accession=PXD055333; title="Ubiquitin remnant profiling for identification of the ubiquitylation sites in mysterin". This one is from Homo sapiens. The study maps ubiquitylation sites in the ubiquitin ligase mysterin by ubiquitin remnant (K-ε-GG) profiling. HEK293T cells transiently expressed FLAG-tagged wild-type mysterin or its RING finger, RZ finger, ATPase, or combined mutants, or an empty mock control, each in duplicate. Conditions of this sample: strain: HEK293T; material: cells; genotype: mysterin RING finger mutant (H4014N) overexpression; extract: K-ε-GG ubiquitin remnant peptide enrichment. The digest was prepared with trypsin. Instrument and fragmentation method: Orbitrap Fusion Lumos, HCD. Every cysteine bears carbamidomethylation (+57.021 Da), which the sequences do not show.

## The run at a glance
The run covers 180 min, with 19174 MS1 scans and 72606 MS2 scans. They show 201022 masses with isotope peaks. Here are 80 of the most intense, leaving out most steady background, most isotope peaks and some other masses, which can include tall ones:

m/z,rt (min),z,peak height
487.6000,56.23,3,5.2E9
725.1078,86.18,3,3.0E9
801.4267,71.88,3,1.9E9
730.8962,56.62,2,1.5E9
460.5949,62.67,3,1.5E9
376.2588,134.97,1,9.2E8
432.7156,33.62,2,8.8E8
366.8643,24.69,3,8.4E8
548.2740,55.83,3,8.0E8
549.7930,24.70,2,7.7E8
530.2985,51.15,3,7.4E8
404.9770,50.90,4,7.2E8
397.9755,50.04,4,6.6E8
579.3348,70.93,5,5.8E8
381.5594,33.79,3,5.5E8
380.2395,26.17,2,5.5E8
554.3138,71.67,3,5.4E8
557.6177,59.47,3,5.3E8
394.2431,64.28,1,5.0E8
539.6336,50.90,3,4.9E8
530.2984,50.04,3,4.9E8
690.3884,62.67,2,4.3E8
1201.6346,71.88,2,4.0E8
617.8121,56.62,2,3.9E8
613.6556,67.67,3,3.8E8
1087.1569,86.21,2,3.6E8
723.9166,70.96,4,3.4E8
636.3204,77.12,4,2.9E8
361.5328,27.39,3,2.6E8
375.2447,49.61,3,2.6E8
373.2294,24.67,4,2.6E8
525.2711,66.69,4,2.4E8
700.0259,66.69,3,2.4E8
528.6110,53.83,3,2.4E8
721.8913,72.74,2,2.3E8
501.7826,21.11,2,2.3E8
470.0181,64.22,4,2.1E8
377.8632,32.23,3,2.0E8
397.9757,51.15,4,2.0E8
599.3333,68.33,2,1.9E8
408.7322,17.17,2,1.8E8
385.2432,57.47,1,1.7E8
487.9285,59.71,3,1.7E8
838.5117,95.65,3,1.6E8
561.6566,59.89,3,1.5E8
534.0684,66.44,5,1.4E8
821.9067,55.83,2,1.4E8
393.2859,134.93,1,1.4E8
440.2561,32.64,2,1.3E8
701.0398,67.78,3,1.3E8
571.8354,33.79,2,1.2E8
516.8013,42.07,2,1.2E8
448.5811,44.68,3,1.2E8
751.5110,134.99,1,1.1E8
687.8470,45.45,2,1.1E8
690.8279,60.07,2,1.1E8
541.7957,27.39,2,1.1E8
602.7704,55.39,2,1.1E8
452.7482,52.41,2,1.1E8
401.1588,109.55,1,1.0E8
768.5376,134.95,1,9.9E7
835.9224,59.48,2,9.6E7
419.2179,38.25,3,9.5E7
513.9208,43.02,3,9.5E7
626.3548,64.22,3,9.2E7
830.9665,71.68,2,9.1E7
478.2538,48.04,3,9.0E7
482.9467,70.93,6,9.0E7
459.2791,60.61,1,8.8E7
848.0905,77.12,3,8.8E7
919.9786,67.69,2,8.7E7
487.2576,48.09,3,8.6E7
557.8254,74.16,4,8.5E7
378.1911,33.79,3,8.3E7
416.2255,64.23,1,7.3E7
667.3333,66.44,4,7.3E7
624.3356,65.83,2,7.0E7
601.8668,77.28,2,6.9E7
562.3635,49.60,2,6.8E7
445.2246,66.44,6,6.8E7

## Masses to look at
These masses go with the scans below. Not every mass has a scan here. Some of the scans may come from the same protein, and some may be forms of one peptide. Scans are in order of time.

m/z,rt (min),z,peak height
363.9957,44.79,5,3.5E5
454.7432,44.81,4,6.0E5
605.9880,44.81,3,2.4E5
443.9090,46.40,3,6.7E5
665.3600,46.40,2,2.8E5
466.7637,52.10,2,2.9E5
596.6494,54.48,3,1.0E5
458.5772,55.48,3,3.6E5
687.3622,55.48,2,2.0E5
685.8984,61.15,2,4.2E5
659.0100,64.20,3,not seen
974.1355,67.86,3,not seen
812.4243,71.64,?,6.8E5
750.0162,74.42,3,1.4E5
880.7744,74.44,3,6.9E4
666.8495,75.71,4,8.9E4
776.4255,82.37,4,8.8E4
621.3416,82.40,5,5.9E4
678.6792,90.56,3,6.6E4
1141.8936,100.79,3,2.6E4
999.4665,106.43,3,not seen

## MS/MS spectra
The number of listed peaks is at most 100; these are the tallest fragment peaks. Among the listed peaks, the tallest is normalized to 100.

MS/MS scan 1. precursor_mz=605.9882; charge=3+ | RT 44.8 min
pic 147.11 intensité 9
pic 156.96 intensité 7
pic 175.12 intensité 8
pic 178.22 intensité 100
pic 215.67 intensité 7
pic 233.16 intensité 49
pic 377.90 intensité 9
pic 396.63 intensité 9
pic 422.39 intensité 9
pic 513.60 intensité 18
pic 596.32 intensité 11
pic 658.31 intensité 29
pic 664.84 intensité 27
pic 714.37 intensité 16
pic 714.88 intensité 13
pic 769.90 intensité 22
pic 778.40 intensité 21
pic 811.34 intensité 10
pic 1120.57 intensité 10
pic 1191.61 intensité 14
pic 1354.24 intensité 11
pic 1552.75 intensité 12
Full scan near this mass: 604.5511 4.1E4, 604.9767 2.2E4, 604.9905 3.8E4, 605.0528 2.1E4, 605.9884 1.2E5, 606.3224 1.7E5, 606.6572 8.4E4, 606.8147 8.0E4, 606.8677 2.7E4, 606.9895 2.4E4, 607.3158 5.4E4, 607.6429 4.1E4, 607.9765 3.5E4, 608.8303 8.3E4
Fragment annotation: 147.11 is y1 +K | 1120.57 is y9 | 1191.61 is y10 +A | 596.32 is y10^2 | 664.84 is y11^2 +H | 714.37 is y12^2 +V | 778.40 is y13^2 +Q | 769.90 is y13-NH3^2 | 233.16 is a2
Putative peptide: FLQVHASSGHK(gg)YSLK - 85% / FLQVHASSGHKYSLK(gg) - 5%

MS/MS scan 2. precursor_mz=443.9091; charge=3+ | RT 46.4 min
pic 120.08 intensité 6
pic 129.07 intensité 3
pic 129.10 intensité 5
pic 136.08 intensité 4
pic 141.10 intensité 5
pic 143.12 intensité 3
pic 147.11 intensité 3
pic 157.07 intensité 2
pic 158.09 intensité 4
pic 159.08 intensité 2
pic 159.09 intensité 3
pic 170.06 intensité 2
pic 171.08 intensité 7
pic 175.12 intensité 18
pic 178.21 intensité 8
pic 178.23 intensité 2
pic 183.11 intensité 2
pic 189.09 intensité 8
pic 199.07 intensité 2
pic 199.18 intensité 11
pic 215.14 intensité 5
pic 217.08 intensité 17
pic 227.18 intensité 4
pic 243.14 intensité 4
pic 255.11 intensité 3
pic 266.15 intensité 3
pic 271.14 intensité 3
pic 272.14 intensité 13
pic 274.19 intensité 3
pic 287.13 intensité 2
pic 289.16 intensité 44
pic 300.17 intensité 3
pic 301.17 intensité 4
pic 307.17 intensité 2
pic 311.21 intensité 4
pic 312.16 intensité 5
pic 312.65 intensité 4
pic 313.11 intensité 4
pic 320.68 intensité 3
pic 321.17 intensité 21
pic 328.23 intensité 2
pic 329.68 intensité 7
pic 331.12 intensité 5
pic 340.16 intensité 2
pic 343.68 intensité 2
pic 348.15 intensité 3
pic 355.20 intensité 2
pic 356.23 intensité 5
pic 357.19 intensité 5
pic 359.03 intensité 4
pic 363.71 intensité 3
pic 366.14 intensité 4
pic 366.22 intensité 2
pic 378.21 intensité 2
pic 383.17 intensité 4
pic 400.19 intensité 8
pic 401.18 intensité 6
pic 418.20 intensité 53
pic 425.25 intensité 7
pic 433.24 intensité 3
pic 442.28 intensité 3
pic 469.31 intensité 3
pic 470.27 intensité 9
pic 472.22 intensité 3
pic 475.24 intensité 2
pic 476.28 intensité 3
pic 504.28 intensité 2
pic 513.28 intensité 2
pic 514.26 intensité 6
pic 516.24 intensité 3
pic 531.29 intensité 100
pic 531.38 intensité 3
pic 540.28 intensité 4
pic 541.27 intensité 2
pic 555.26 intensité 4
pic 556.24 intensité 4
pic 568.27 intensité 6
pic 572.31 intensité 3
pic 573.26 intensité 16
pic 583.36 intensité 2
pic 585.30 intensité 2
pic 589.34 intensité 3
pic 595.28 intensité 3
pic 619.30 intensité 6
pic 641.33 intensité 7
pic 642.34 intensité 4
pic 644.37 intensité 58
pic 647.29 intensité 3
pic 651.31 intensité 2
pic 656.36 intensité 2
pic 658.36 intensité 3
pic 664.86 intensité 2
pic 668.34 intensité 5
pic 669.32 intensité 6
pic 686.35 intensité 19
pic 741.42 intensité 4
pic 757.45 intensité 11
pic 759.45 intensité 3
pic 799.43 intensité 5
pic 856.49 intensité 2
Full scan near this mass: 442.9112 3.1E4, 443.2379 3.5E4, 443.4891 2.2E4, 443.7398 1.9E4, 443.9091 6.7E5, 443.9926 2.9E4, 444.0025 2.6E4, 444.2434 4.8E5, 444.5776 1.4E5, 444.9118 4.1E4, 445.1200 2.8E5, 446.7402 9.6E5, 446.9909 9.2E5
Fragment annotation: 175.12 is y1 +R | 289.16 is y2 +N | 418.20 is y3 +E | 531.29 is y4 +L | 266.15 is y4^2 | 644.37 is y5 +L | 757.45 is y6 +L | 217.08 is b2 +TD | 331.12 is b3 +N | 573.26 is b4 +K(gg) | 287.13 is b4^2 | 686.35 is b5 +L | 343.68 is b5^2 | 799.43 is b6 +L | 158.09 is y1-NH3 | 272.14 is y2-NH3 | 400.19 is y3-H2O | 401.18 is y3-NH3 | 514.26 is y4-NH3 | 199.07 is b2-H2O | 313.11 is b3-H2O | 668.34 is b5-H2O | 669.32 is b5-NH3 | 189.09 is a2 | 658.36 is a5 | 199.18 is LL-CO internal | 215.14 is LE-CO internal | 227.18 is LL internal | 243.14 is LE internal | 328.23 is K(gg)L-CO internal | 356.23 is K(gg)L internal | 357.19 is NK(gg) internal | 469.31 is K(gg)LL internal | 470.27 is NK(gg)L internal | 472.22 is DNK(gg) internal | 583.36 is NK(gg)LL internal | 585.30 is DNK(gg)L internal
Putative peptide: TDNK(gg)LLLENR - 99%

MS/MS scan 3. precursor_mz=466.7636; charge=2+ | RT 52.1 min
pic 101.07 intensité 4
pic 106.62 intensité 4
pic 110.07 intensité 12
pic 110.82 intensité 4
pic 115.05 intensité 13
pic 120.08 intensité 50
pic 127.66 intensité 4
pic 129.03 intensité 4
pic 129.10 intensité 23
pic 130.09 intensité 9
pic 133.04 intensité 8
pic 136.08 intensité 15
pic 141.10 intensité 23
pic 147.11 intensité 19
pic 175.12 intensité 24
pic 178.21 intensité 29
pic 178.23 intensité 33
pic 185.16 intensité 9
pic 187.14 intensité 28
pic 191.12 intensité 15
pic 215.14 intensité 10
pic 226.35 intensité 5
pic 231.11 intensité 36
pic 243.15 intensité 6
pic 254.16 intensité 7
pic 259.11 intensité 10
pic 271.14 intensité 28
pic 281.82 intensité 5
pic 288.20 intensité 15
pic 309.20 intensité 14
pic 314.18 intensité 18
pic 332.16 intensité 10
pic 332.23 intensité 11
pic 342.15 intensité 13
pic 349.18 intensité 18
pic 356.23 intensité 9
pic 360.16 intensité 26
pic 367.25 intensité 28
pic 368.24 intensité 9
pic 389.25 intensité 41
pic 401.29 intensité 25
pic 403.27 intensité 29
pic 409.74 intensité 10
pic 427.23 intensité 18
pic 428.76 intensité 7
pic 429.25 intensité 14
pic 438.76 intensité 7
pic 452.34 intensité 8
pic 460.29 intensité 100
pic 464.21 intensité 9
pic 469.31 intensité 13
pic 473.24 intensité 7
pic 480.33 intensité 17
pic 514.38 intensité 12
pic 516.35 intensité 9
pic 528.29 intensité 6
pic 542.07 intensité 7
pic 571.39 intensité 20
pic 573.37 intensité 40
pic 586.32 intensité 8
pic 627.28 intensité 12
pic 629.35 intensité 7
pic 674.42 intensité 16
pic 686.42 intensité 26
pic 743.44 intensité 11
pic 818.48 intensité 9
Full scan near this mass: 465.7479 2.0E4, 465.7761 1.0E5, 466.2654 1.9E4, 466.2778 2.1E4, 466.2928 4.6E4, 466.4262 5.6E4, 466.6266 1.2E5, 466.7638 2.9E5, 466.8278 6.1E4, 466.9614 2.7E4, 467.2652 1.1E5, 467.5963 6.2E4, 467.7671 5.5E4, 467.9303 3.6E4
Fragment annotation: 147.11 is y1 +K | 389.25 is y2 +K(gg) | 460.29 is y3 +A | 573.37 is y4 +L | 674.42 is y5 +T | 259.11 is b2 +(pyro)-QF | 360.16 is b3 +T | 473.24 is b4 +L | 129.10 is y1-H2O | 130.09 is y1-NH3 | 342.15 is b3-H2O | 231.11 is a2 | 332.16 is a3 | 101.07 is imm Q | 120.08 is imm F
Putative peptide: (pyro)-QFTLAK(gg)K - 99%

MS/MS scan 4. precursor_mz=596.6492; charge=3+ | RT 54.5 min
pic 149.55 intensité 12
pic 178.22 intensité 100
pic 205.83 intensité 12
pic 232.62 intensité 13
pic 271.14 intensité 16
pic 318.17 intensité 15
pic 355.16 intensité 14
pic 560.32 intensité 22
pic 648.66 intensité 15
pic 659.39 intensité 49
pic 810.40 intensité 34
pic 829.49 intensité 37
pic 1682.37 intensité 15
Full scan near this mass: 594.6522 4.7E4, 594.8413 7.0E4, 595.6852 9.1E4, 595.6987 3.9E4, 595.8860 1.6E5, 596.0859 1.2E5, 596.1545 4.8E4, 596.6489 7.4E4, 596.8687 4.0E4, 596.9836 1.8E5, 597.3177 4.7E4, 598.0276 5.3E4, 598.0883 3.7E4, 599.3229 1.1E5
Fragment annotation: 318.17 is y3 +GNK | 560.32 is y4 +K(gg) | 659.39 is y5 +V | 829.49 is y7 +AV | 810.40 is b8-H2O
Putative peptide: TPLQESATMAVVK(gg)GNK - 90%

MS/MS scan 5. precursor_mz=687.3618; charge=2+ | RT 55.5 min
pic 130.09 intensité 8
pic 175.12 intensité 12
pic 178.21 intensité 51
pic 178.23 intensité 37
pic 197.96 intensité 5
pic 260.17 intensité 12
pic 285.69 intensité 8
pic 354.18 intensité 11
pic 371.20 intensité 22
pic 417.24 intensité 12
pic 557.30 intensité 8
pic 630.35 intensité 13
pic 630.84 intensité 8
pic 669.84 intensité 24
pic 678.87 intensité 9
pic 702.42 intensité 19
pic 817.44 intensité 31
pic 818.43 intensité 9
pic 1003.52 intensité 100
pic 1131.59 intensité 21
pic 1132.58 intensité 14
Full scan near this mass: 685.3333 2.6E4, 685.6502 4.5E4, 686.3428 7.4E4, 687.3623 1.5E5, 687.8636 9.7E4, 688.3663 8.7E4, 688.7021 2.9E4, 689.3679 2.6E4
Fragment annotation: 175.12 is y1 +R | 417.24 is y3 +LE | 702.42 is y6 +SVV | 817.44 is y7 +D | 1003.52 is y8 +W | 1131.59 is y9 +Q | 371.20 is b2 +K(gg)Q | 557.30 is y9-H2O^2 | 354.18 is b2-NH3
Putative peptide: K(gg)QWDSVVLER - 99%

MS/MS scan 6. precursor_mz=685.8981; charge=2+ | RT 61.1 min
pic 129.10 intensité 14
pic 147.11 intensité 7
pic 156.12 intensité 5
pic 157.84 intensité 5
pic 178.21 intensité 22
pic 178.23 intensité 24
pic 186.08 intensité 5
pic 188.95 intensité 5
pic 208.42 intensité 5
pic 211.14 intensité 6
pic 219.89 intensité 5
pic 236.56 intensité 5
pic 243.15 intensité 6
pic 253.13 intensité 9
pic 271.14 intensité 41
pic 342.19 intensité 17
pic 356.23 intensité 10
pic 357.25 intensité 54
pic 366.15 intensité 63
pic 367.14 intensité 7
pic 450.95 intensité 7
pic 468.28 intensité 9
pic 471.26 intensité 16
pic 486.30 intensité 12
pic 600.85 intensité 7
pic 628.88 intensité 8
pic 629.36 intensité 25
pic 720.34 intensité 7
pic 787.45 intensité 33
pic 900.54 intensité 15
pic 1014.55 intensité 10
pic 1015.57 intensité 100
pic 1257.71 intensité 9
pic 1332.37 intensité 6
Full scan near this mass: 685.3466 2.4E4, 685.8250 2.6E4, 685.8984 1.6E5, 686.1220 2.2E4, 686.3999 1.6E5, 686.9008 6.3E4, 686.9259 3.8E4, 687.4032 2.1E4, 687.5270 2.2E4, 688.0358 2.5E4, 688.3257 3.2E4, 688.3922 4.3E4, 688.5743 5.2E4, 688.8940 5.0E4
Fragment annotation: 147.11 is y1 +K | 357.25 is y3 +PL | 486.30 is y4 +E | 787.45 is y7 +STI | 900.54 is y8 +L | 1015.57 is y9 +D | 1257.71 is y10 +K(gg) | 629.36 is y10^2 | 356.23 is b2 +IK(gg) | 471.26 is b3 +D | 1014.55 is b8 | 129.10 is y1-H2O | 468.28 is y4-H2O | 211.14 is PL internal
Putative peptide: IK(gg)DLSTIEPLK - 50% / LK(gg)DISTLEPLK - 50%

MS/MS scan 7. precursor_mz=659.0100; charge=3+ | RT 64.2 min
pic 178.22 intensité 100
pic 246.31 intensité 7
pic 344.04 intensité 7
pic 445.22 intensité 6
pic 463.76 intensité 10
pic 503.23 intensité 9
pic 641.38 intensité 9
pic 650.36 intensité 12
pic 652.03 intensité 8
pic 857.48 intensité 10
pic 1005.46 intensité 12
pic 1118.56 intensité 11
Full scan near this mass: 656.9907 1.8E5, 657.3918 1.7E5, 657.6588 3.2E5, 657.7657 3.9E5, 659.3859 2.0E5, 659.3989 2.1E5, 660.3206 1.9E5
Fragment annotation: 1005.46 is y7 | 503.23 is y7^2 | 1118.56 is y8 +I | 857.48 is b9
Putative peptide: LKSDGTIAAITEK(gg)ETHF - 60% / something unlisted - 40%

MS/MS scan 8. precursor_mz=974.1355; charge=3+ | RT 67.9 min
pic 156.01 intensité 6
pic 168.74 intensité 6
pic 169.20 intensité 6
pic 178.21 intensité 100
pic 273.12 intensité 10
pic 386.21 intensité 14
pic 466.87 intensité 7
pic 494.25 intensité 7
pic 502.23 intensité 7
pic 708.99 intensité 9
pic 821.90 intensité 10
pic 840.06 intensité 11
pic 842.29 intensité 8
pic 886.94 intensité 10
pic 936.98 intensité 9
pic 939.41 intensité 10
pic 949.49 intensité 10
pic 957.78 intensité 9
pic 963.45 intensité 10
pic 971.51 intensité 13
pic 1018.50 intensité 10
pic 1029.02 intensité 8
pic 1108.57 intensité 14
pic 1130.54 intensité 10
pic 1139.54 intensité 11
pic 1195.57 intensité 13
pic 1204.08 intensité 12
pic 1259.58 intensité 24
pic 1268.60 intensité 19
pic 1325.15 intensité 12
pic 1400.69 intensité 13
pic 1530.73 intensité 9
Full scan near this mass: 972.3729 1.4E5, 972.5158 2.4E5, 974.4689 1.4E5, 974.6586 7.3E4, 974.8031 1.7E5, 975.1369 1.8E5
Fragment annotation: 971.51 is y8 | 1108.57 is y9 +H | 1530.73 is y13 | 886.94 is y14^2 +K(gg) | 1139.54 is y18^2 | 1204.08 is y19^2 +E | 273.12 is b3 +GTN | 386.21 is b4 +I | 1130.54 is y18-H2O^2 | 1195.57 is y19-NH3^2 | 1259.58 is b21-NH3^2
Putative peptide: GTNIQENEYVK(gg)MGAYHTIELEPNR - 90%

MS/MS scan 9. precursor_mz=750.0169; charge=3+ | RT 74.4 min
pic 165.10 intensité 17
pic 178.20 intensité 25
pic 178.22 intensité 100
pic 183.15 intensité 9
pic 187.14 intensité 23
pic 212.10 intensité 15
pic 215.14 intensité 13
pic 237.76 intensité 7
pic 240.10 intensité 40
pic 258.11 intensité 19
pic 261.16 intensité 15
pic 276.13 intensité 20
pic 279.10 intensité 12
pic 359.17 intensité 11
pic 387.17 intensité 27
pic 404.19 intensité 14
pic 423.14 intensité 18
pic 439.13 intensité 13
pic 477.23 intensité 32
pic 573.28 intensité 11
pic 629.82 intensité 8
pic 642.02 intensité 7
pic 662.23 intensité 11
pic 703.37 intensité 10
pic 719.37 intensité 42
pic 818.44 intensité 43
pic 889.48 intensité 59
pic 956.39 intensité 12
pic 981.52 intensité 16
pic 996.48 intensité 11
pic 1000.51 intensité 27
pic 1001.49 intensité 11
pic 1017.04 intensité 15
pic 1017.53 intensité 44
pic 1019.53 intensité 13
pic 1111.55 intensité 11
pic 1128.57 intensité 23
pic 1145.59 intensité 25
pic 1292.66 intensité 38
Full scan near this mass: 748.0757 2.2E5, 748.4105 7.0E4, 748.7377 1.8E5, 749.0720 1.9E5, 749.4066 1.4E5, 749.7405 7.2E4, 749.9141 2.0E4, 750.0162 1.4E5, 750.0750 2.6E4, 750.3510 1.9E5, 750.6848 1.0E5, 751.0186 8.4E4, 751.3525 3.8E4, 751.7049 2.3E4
Fragment annotation: 261.16 is y2 +NK | 477.23 is y4 +TD | 719.37 is y5 +K(gg) | 818.44 is y6 +V | 889.48 is y7 +A | 1017.53 is y8 +Q | 1145.59 is y9 +Q | 1292.66 is y10 +F | 703.37 is y11^2 +L | 258.11 is b2 +EQ | 956.39 is b7 | 1000.51 is y8-NH3 | 1128.57 is y9-NH3 | 240.10 is b2-H2O | 387.17 is b3-H2O | 662.23 is b5-H2O | 276.13 is QF internal | 279.10 is DY internal | 404.19 is FQQ internal | 423.14 is FCD internal
Putative peptide: EQFCDYLFQQAVK(gg)TDNK - 99%

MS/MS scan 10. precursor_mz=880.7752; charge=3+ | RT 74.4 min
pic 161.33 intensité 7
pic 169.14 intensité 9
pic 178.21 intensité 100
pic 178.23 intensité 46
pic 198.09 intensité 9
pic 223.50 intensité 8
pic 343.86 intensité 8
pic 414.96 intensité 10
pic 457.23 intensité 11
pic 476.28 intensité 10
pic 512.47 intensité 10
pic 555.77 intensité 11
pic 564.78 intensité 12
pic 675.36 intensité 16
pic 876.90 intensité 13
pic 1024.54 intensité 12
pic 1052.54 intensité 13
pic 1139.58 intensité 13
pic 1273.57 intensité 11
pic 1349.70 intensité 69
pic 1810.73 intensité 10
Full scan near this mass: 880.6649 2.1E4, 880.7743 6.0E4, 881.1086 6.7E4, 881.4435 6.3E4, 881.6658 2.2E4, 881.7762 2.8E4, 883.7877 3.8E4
Fragment annotation: 476.28 is y3 +SK(gg)K | 1052.54 is y9 | 1139.58 is y10 +S | 1349.70 is y12 +PL | 675.36 is y12^2
Putative peptide: QQATQGWINTYPLSSGMSTISK(gg)K - 55% / something unlisted - 45%

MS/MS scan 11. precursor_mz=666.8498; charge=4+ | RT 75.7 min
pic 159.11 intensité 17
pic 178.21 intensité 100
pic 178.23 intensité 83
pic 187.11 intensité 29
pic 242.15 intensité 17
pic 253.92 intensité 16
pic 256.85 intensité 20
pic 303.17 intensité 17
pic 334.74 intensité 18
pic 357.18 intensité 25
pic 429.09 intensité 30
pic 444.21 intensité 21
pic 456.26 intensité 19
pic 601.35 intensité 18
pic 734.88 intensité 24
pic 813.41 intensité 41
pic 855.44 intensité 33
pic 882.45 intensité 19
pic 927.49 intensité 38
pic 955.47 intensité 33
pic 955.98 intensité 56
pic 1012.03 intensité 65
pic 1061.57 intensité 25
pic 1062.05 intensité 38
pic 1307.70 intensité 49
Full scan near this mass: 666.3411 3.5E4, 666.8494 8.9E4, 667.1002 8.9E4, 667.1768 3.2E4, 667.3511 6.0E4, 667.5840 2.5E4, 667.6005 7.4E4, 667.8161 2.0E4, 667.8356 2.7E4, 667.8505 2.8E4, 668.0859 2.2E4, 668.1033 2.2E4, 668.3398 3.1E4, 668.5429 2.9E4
Fragment annotation: 1307.70 is y12 | 855.44 is y14^2 +K(gg)C | 955.47 is y16^2 +AE | 1012.03 is y17^2 +L | 1061.57 is y18^2 +V | 187.11 is b2 +VS | 159.11 is a2 | 955.98 is y16^2+i
Putative peptide: VSGGLEVLAEK(gg)CPNLTHLNLSGNK - 85% / VSGGLEVLAEKCPNLTHLNLSGNK(gg) - 5%

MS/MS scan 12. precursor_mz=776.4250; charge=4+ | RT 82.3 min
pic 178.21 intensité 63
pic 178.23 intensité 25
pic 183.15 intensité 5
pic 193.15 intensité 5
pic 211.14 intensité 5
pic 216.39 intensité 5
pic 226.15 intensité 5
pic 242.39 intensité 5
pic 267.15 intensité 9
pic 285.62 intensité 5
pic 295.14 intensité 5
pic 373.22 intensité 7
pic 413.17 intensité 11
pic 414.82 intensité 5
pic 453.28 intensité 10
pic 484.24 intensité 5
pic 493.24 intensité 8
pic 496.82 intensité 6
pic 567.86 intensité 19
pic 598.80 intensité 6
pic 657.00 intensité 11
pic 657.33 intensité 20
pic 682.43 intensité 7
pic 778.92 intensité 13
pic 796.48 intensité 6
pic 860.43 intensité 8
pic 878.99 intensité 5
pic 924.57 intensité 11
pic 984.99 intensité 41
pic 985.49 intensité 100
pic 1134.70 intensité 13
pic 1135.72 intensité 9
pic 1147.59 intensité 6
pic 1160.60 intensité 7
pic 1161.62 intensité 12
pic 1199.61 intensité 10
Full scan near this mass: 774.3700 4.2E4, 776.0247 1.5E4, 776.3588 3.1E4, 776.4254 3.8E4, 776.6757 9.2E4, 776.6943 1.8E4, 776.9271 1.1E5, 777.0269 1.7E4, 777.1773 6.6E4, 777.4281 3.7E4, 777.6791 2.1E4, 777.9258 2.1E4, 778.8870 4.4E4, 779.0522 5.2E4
Fragment annotation: 985.49 is y8 | 493.24 is y8^2 | 1199.61 is y10 +TI | 778.92 is y13^2 +PLF | 984.99 is y17^2 | 657.00 is y17^3 | 226.15 is b2 +KP | 373.22 is b3 +F | 682.43 is b6 +PLV | 924.57 is b7 +K(gg) | 1134.70 is b9 +PL | 567.86 is b9^2 | 878.99 is b15^2 | 484.24 is y8-H2O^2 | 183.15 is PL-CO internal | 211.14 is PL internal | 413.17 is PGEE internal | 453.28 is K(gg)PL internal | 657.33 is y17^3+i
Putative peptide: KPFPLVK(gg)PLPGEEPLFTIPHTQEAFR - 85% / something unlisted - 15%

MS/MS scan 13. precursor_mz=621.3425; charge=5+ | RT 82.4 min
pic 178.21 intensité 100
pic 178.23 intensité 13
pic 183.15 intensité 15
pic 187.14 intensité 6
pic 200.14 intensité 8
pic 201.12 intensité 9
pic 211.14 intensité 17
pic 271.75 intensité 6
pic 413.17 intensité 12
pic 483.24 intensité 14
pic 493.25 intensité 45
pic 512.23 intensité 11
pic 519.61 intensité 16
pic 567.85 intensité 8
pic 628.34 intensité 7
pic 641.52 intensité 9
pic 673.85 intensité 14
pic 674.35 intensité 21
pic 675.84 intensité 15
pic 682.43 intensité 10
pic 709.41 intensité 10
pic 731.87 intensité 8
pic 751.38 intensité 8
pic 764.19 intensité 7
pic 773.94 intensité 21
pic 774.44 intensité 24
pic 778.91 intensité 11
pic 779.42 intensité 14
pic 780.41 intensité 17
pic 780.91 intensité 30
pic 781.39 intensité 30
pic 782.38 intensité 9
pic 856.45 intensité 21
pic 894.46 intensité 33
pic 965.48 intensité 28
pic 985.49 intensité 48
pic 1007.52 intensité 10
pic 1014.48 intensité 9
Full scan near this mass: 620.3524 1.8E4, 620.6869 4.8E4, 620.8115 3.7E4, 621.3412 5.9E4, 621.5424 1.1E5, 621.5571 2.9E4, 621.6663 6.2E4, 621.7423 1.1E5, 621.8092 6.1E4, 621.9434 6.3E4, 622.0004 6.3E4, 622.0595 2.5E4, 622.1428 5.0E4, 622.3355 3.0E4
The same neutral mass as scan 12, in a different charge state and at about the same time. Shared peaks include that scan's b6, b9^2, y8, y8^2 and y13^2.
Fragment annotation: 751.38 is y6 | 985.49 is y8 +PH | 493.25 is y8^2 | 673.85 is y11^2 +FTI | 778.91 is y13^2 +PL | 519.61 is y13^3 | 682.43 is b6 | 567.85 is b9^2 +K(gg)PL | 709.41 is b12^2 +PGE | 674.35 is y11^2+i
Putative peptide: KPFPLVK(gg)PLPGEEPLFTIPHTQEAFR - 70% / K(gg)PFPLVKPLPGEEPLFTIPHTQEAFR - 20%

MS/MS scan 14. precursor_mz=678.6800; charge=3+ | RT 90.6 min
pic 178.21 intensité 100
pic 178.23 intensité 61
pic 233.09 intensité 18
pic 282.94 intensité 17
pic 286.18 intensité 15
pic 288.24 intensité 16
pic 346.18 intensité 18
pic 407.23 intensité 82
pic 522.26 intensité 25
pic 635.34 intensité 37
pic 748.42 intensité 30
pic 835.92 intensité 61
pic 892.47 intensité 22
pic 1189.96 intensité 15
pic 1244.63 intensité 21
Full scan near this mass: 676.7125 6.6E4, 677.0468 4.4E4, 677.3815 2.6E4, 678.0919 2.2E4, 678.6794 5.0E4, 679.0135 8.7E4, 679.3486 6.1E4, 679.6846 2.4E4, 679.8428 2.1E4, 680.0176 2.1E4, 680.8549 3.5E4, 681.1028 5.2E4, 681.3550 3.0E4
Fragment annotation: 407.23 is y3 +PYK | 522.26 is y4 +D | 635.34 is y5 +L | 748.42 is y6 +L | 1244.63 is y10 | 835.92 is y13^2 +PSK(gg) | 892.47 is y14^2 +L | 233.09 is b2-H2O | 346.18 is b3-H2O
Putative peptide: YSLPSK(gg)FSDFLLDPYK - 90%

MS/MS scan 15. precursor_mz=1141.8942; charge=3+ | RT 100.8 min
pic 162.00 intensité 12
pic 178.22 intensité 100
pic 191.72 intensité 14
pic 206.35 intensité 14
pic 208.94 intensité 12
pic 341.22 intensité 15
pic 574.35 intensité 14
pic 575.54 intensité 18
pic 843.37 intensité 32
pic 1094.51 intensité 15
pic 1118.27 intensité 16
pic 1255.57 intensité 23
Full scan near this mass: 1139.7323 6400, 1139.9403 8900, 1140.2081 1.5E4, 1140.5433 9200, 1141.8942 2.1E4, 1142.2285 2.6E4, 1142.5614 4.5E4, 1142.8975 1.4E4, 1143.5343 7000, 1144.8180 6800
Fragment annotation: 843.37 is y7 | 1255.57 is y11 | 341.22 is b3 +VLQ
Putative peptide: VLQLLK(gg)TGSGDADDSLLEQANNAIGDYFADR - 60% / something unlisted - 40%

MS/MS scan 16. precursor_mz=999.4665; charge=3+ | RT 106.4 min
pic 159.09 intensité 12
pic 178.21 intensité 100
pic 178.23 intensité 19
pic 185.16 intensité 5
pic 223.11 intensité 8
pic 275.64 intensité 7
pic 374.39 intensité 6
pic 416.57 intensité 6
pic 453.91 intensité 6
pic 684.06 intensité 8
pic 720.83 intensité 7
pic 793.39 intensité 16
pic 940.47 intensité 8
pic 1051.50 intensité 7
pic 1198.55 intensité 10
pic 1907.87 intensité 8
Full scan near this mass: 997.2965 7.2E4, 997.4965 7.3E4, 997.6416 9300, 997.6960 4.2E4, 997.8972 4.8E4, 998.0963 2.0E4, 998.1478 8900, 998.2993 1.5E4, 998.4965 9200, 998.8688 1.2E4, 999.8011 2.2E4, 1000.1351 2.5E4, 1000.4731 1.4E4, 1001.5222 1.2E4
Fragment annotation: 793.39 is y6 | 940.47 is y7 +F | 1198.55 is y9 +EE | 720.83 is y10^2 +K(gg) | 1051.50 is y8-H2O | 159.09 is imm W
Putative peptide: EAWEEEQEVAELLK(gg)EEFPAWYEK - 60% / something unlisted - 40%

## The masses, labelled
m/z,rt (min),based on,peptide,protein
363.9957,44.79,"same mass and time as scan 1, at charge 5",FLQVHASSGHK(gg)YSLK (site uncertain),PELO
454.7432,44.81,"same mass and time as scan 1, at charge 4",FLQVHASSGHK(gg)YSLK (site uncertain),PELO
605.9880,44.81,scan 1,FLQVHASSGHK(gg)YSLK (site uncertain),PELO
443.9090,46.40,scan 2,TDNK(gg)LLLENR,PELO
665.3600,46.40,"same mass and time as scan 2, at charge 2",TDNK(gg)LLLENR,PELO
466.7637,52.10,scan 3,(pyro)-QFTLAK(gg)K,PELO
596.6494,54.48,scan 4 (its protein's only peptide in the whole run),TPLQESATMAVVK(gg)GNK,RECQL5 (rests on one peptide)
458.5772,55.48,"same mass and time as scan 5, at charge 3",K(gg)QWDSVVLER,PELO
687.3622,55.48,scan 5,K(gg)QWDSVVLER,PELO
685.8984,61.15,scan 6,IK(gg)DLSTIEPLK (I or L uncertain),ANP32A (or a close relative)
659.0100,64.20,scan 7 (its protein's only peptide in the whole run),LKSDGTIAAITEK(gg)ETHF (uncertain),"SLC6A11, if the peptide is right (rests on one peptide)"
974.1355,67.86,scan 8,GTNIQENEYVK(gg)MGAYHTIELEPNR,PELO
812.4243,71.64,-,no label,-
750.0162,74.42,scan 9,EQFCDYLFQQAVK(gg)TDNK,PELO
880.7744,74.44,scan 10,QQATQGWINTYPLSSGMSTISK(gg)K (uncertain),"PI4KA, if the peptide is right"
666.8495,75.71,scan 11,VSGGLEVLAEK(gg)CPNLTHLNLSGNK (site uncertain),ANP32A
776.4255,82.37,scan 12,KPFPLVK(gg)PLPGEEPLFTIPHTQEAFR,BAZ1B
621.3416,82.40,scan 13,KPFPLVK(gg)PLPGEEPLFTIPHTQEAFR (site uncertain),BAZ1B
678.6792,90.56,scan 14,YSLPSK(gg)FSDFLLDPYK,BAZ1B
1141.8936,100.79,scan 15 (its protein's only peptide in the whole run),VLQLLK(gg)TGSGDADDSLLEQANNAIGDYFADR (uncertain),"WDR35, if the peptide is right (rests on one peptide)"
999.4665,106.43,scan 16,EAWEEEQEVAELLK(gg)EEFPAWYEK (uncertain),"BAZ1B, if the peptide is right"

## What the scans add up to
- Scans 1, 2, 3, 5, 8 and 9: 6 peptides of Protein pelota homolog (PELO, Q9BRX2). These scans cover residues 85-124, 215-237 and 240-254 of its 385 residues.
- Scans 6 and 11: 2 peptides of Acidic leucine-rich nuclear phosphoprotein 32 family member A (ANP32A, P39687). These scans cover residues 76-110 of its 249 residues. 1 of the peptides could also come from a close relative.
- Scans 12, 13 and 14: 2 peptides of Tyrosine-protein kinase BAZ1B (BAZ1B, Q9UIG0). These scans cover residues 8-33 and 282-297 of its 1483 residues. Scan 16 may belong here too.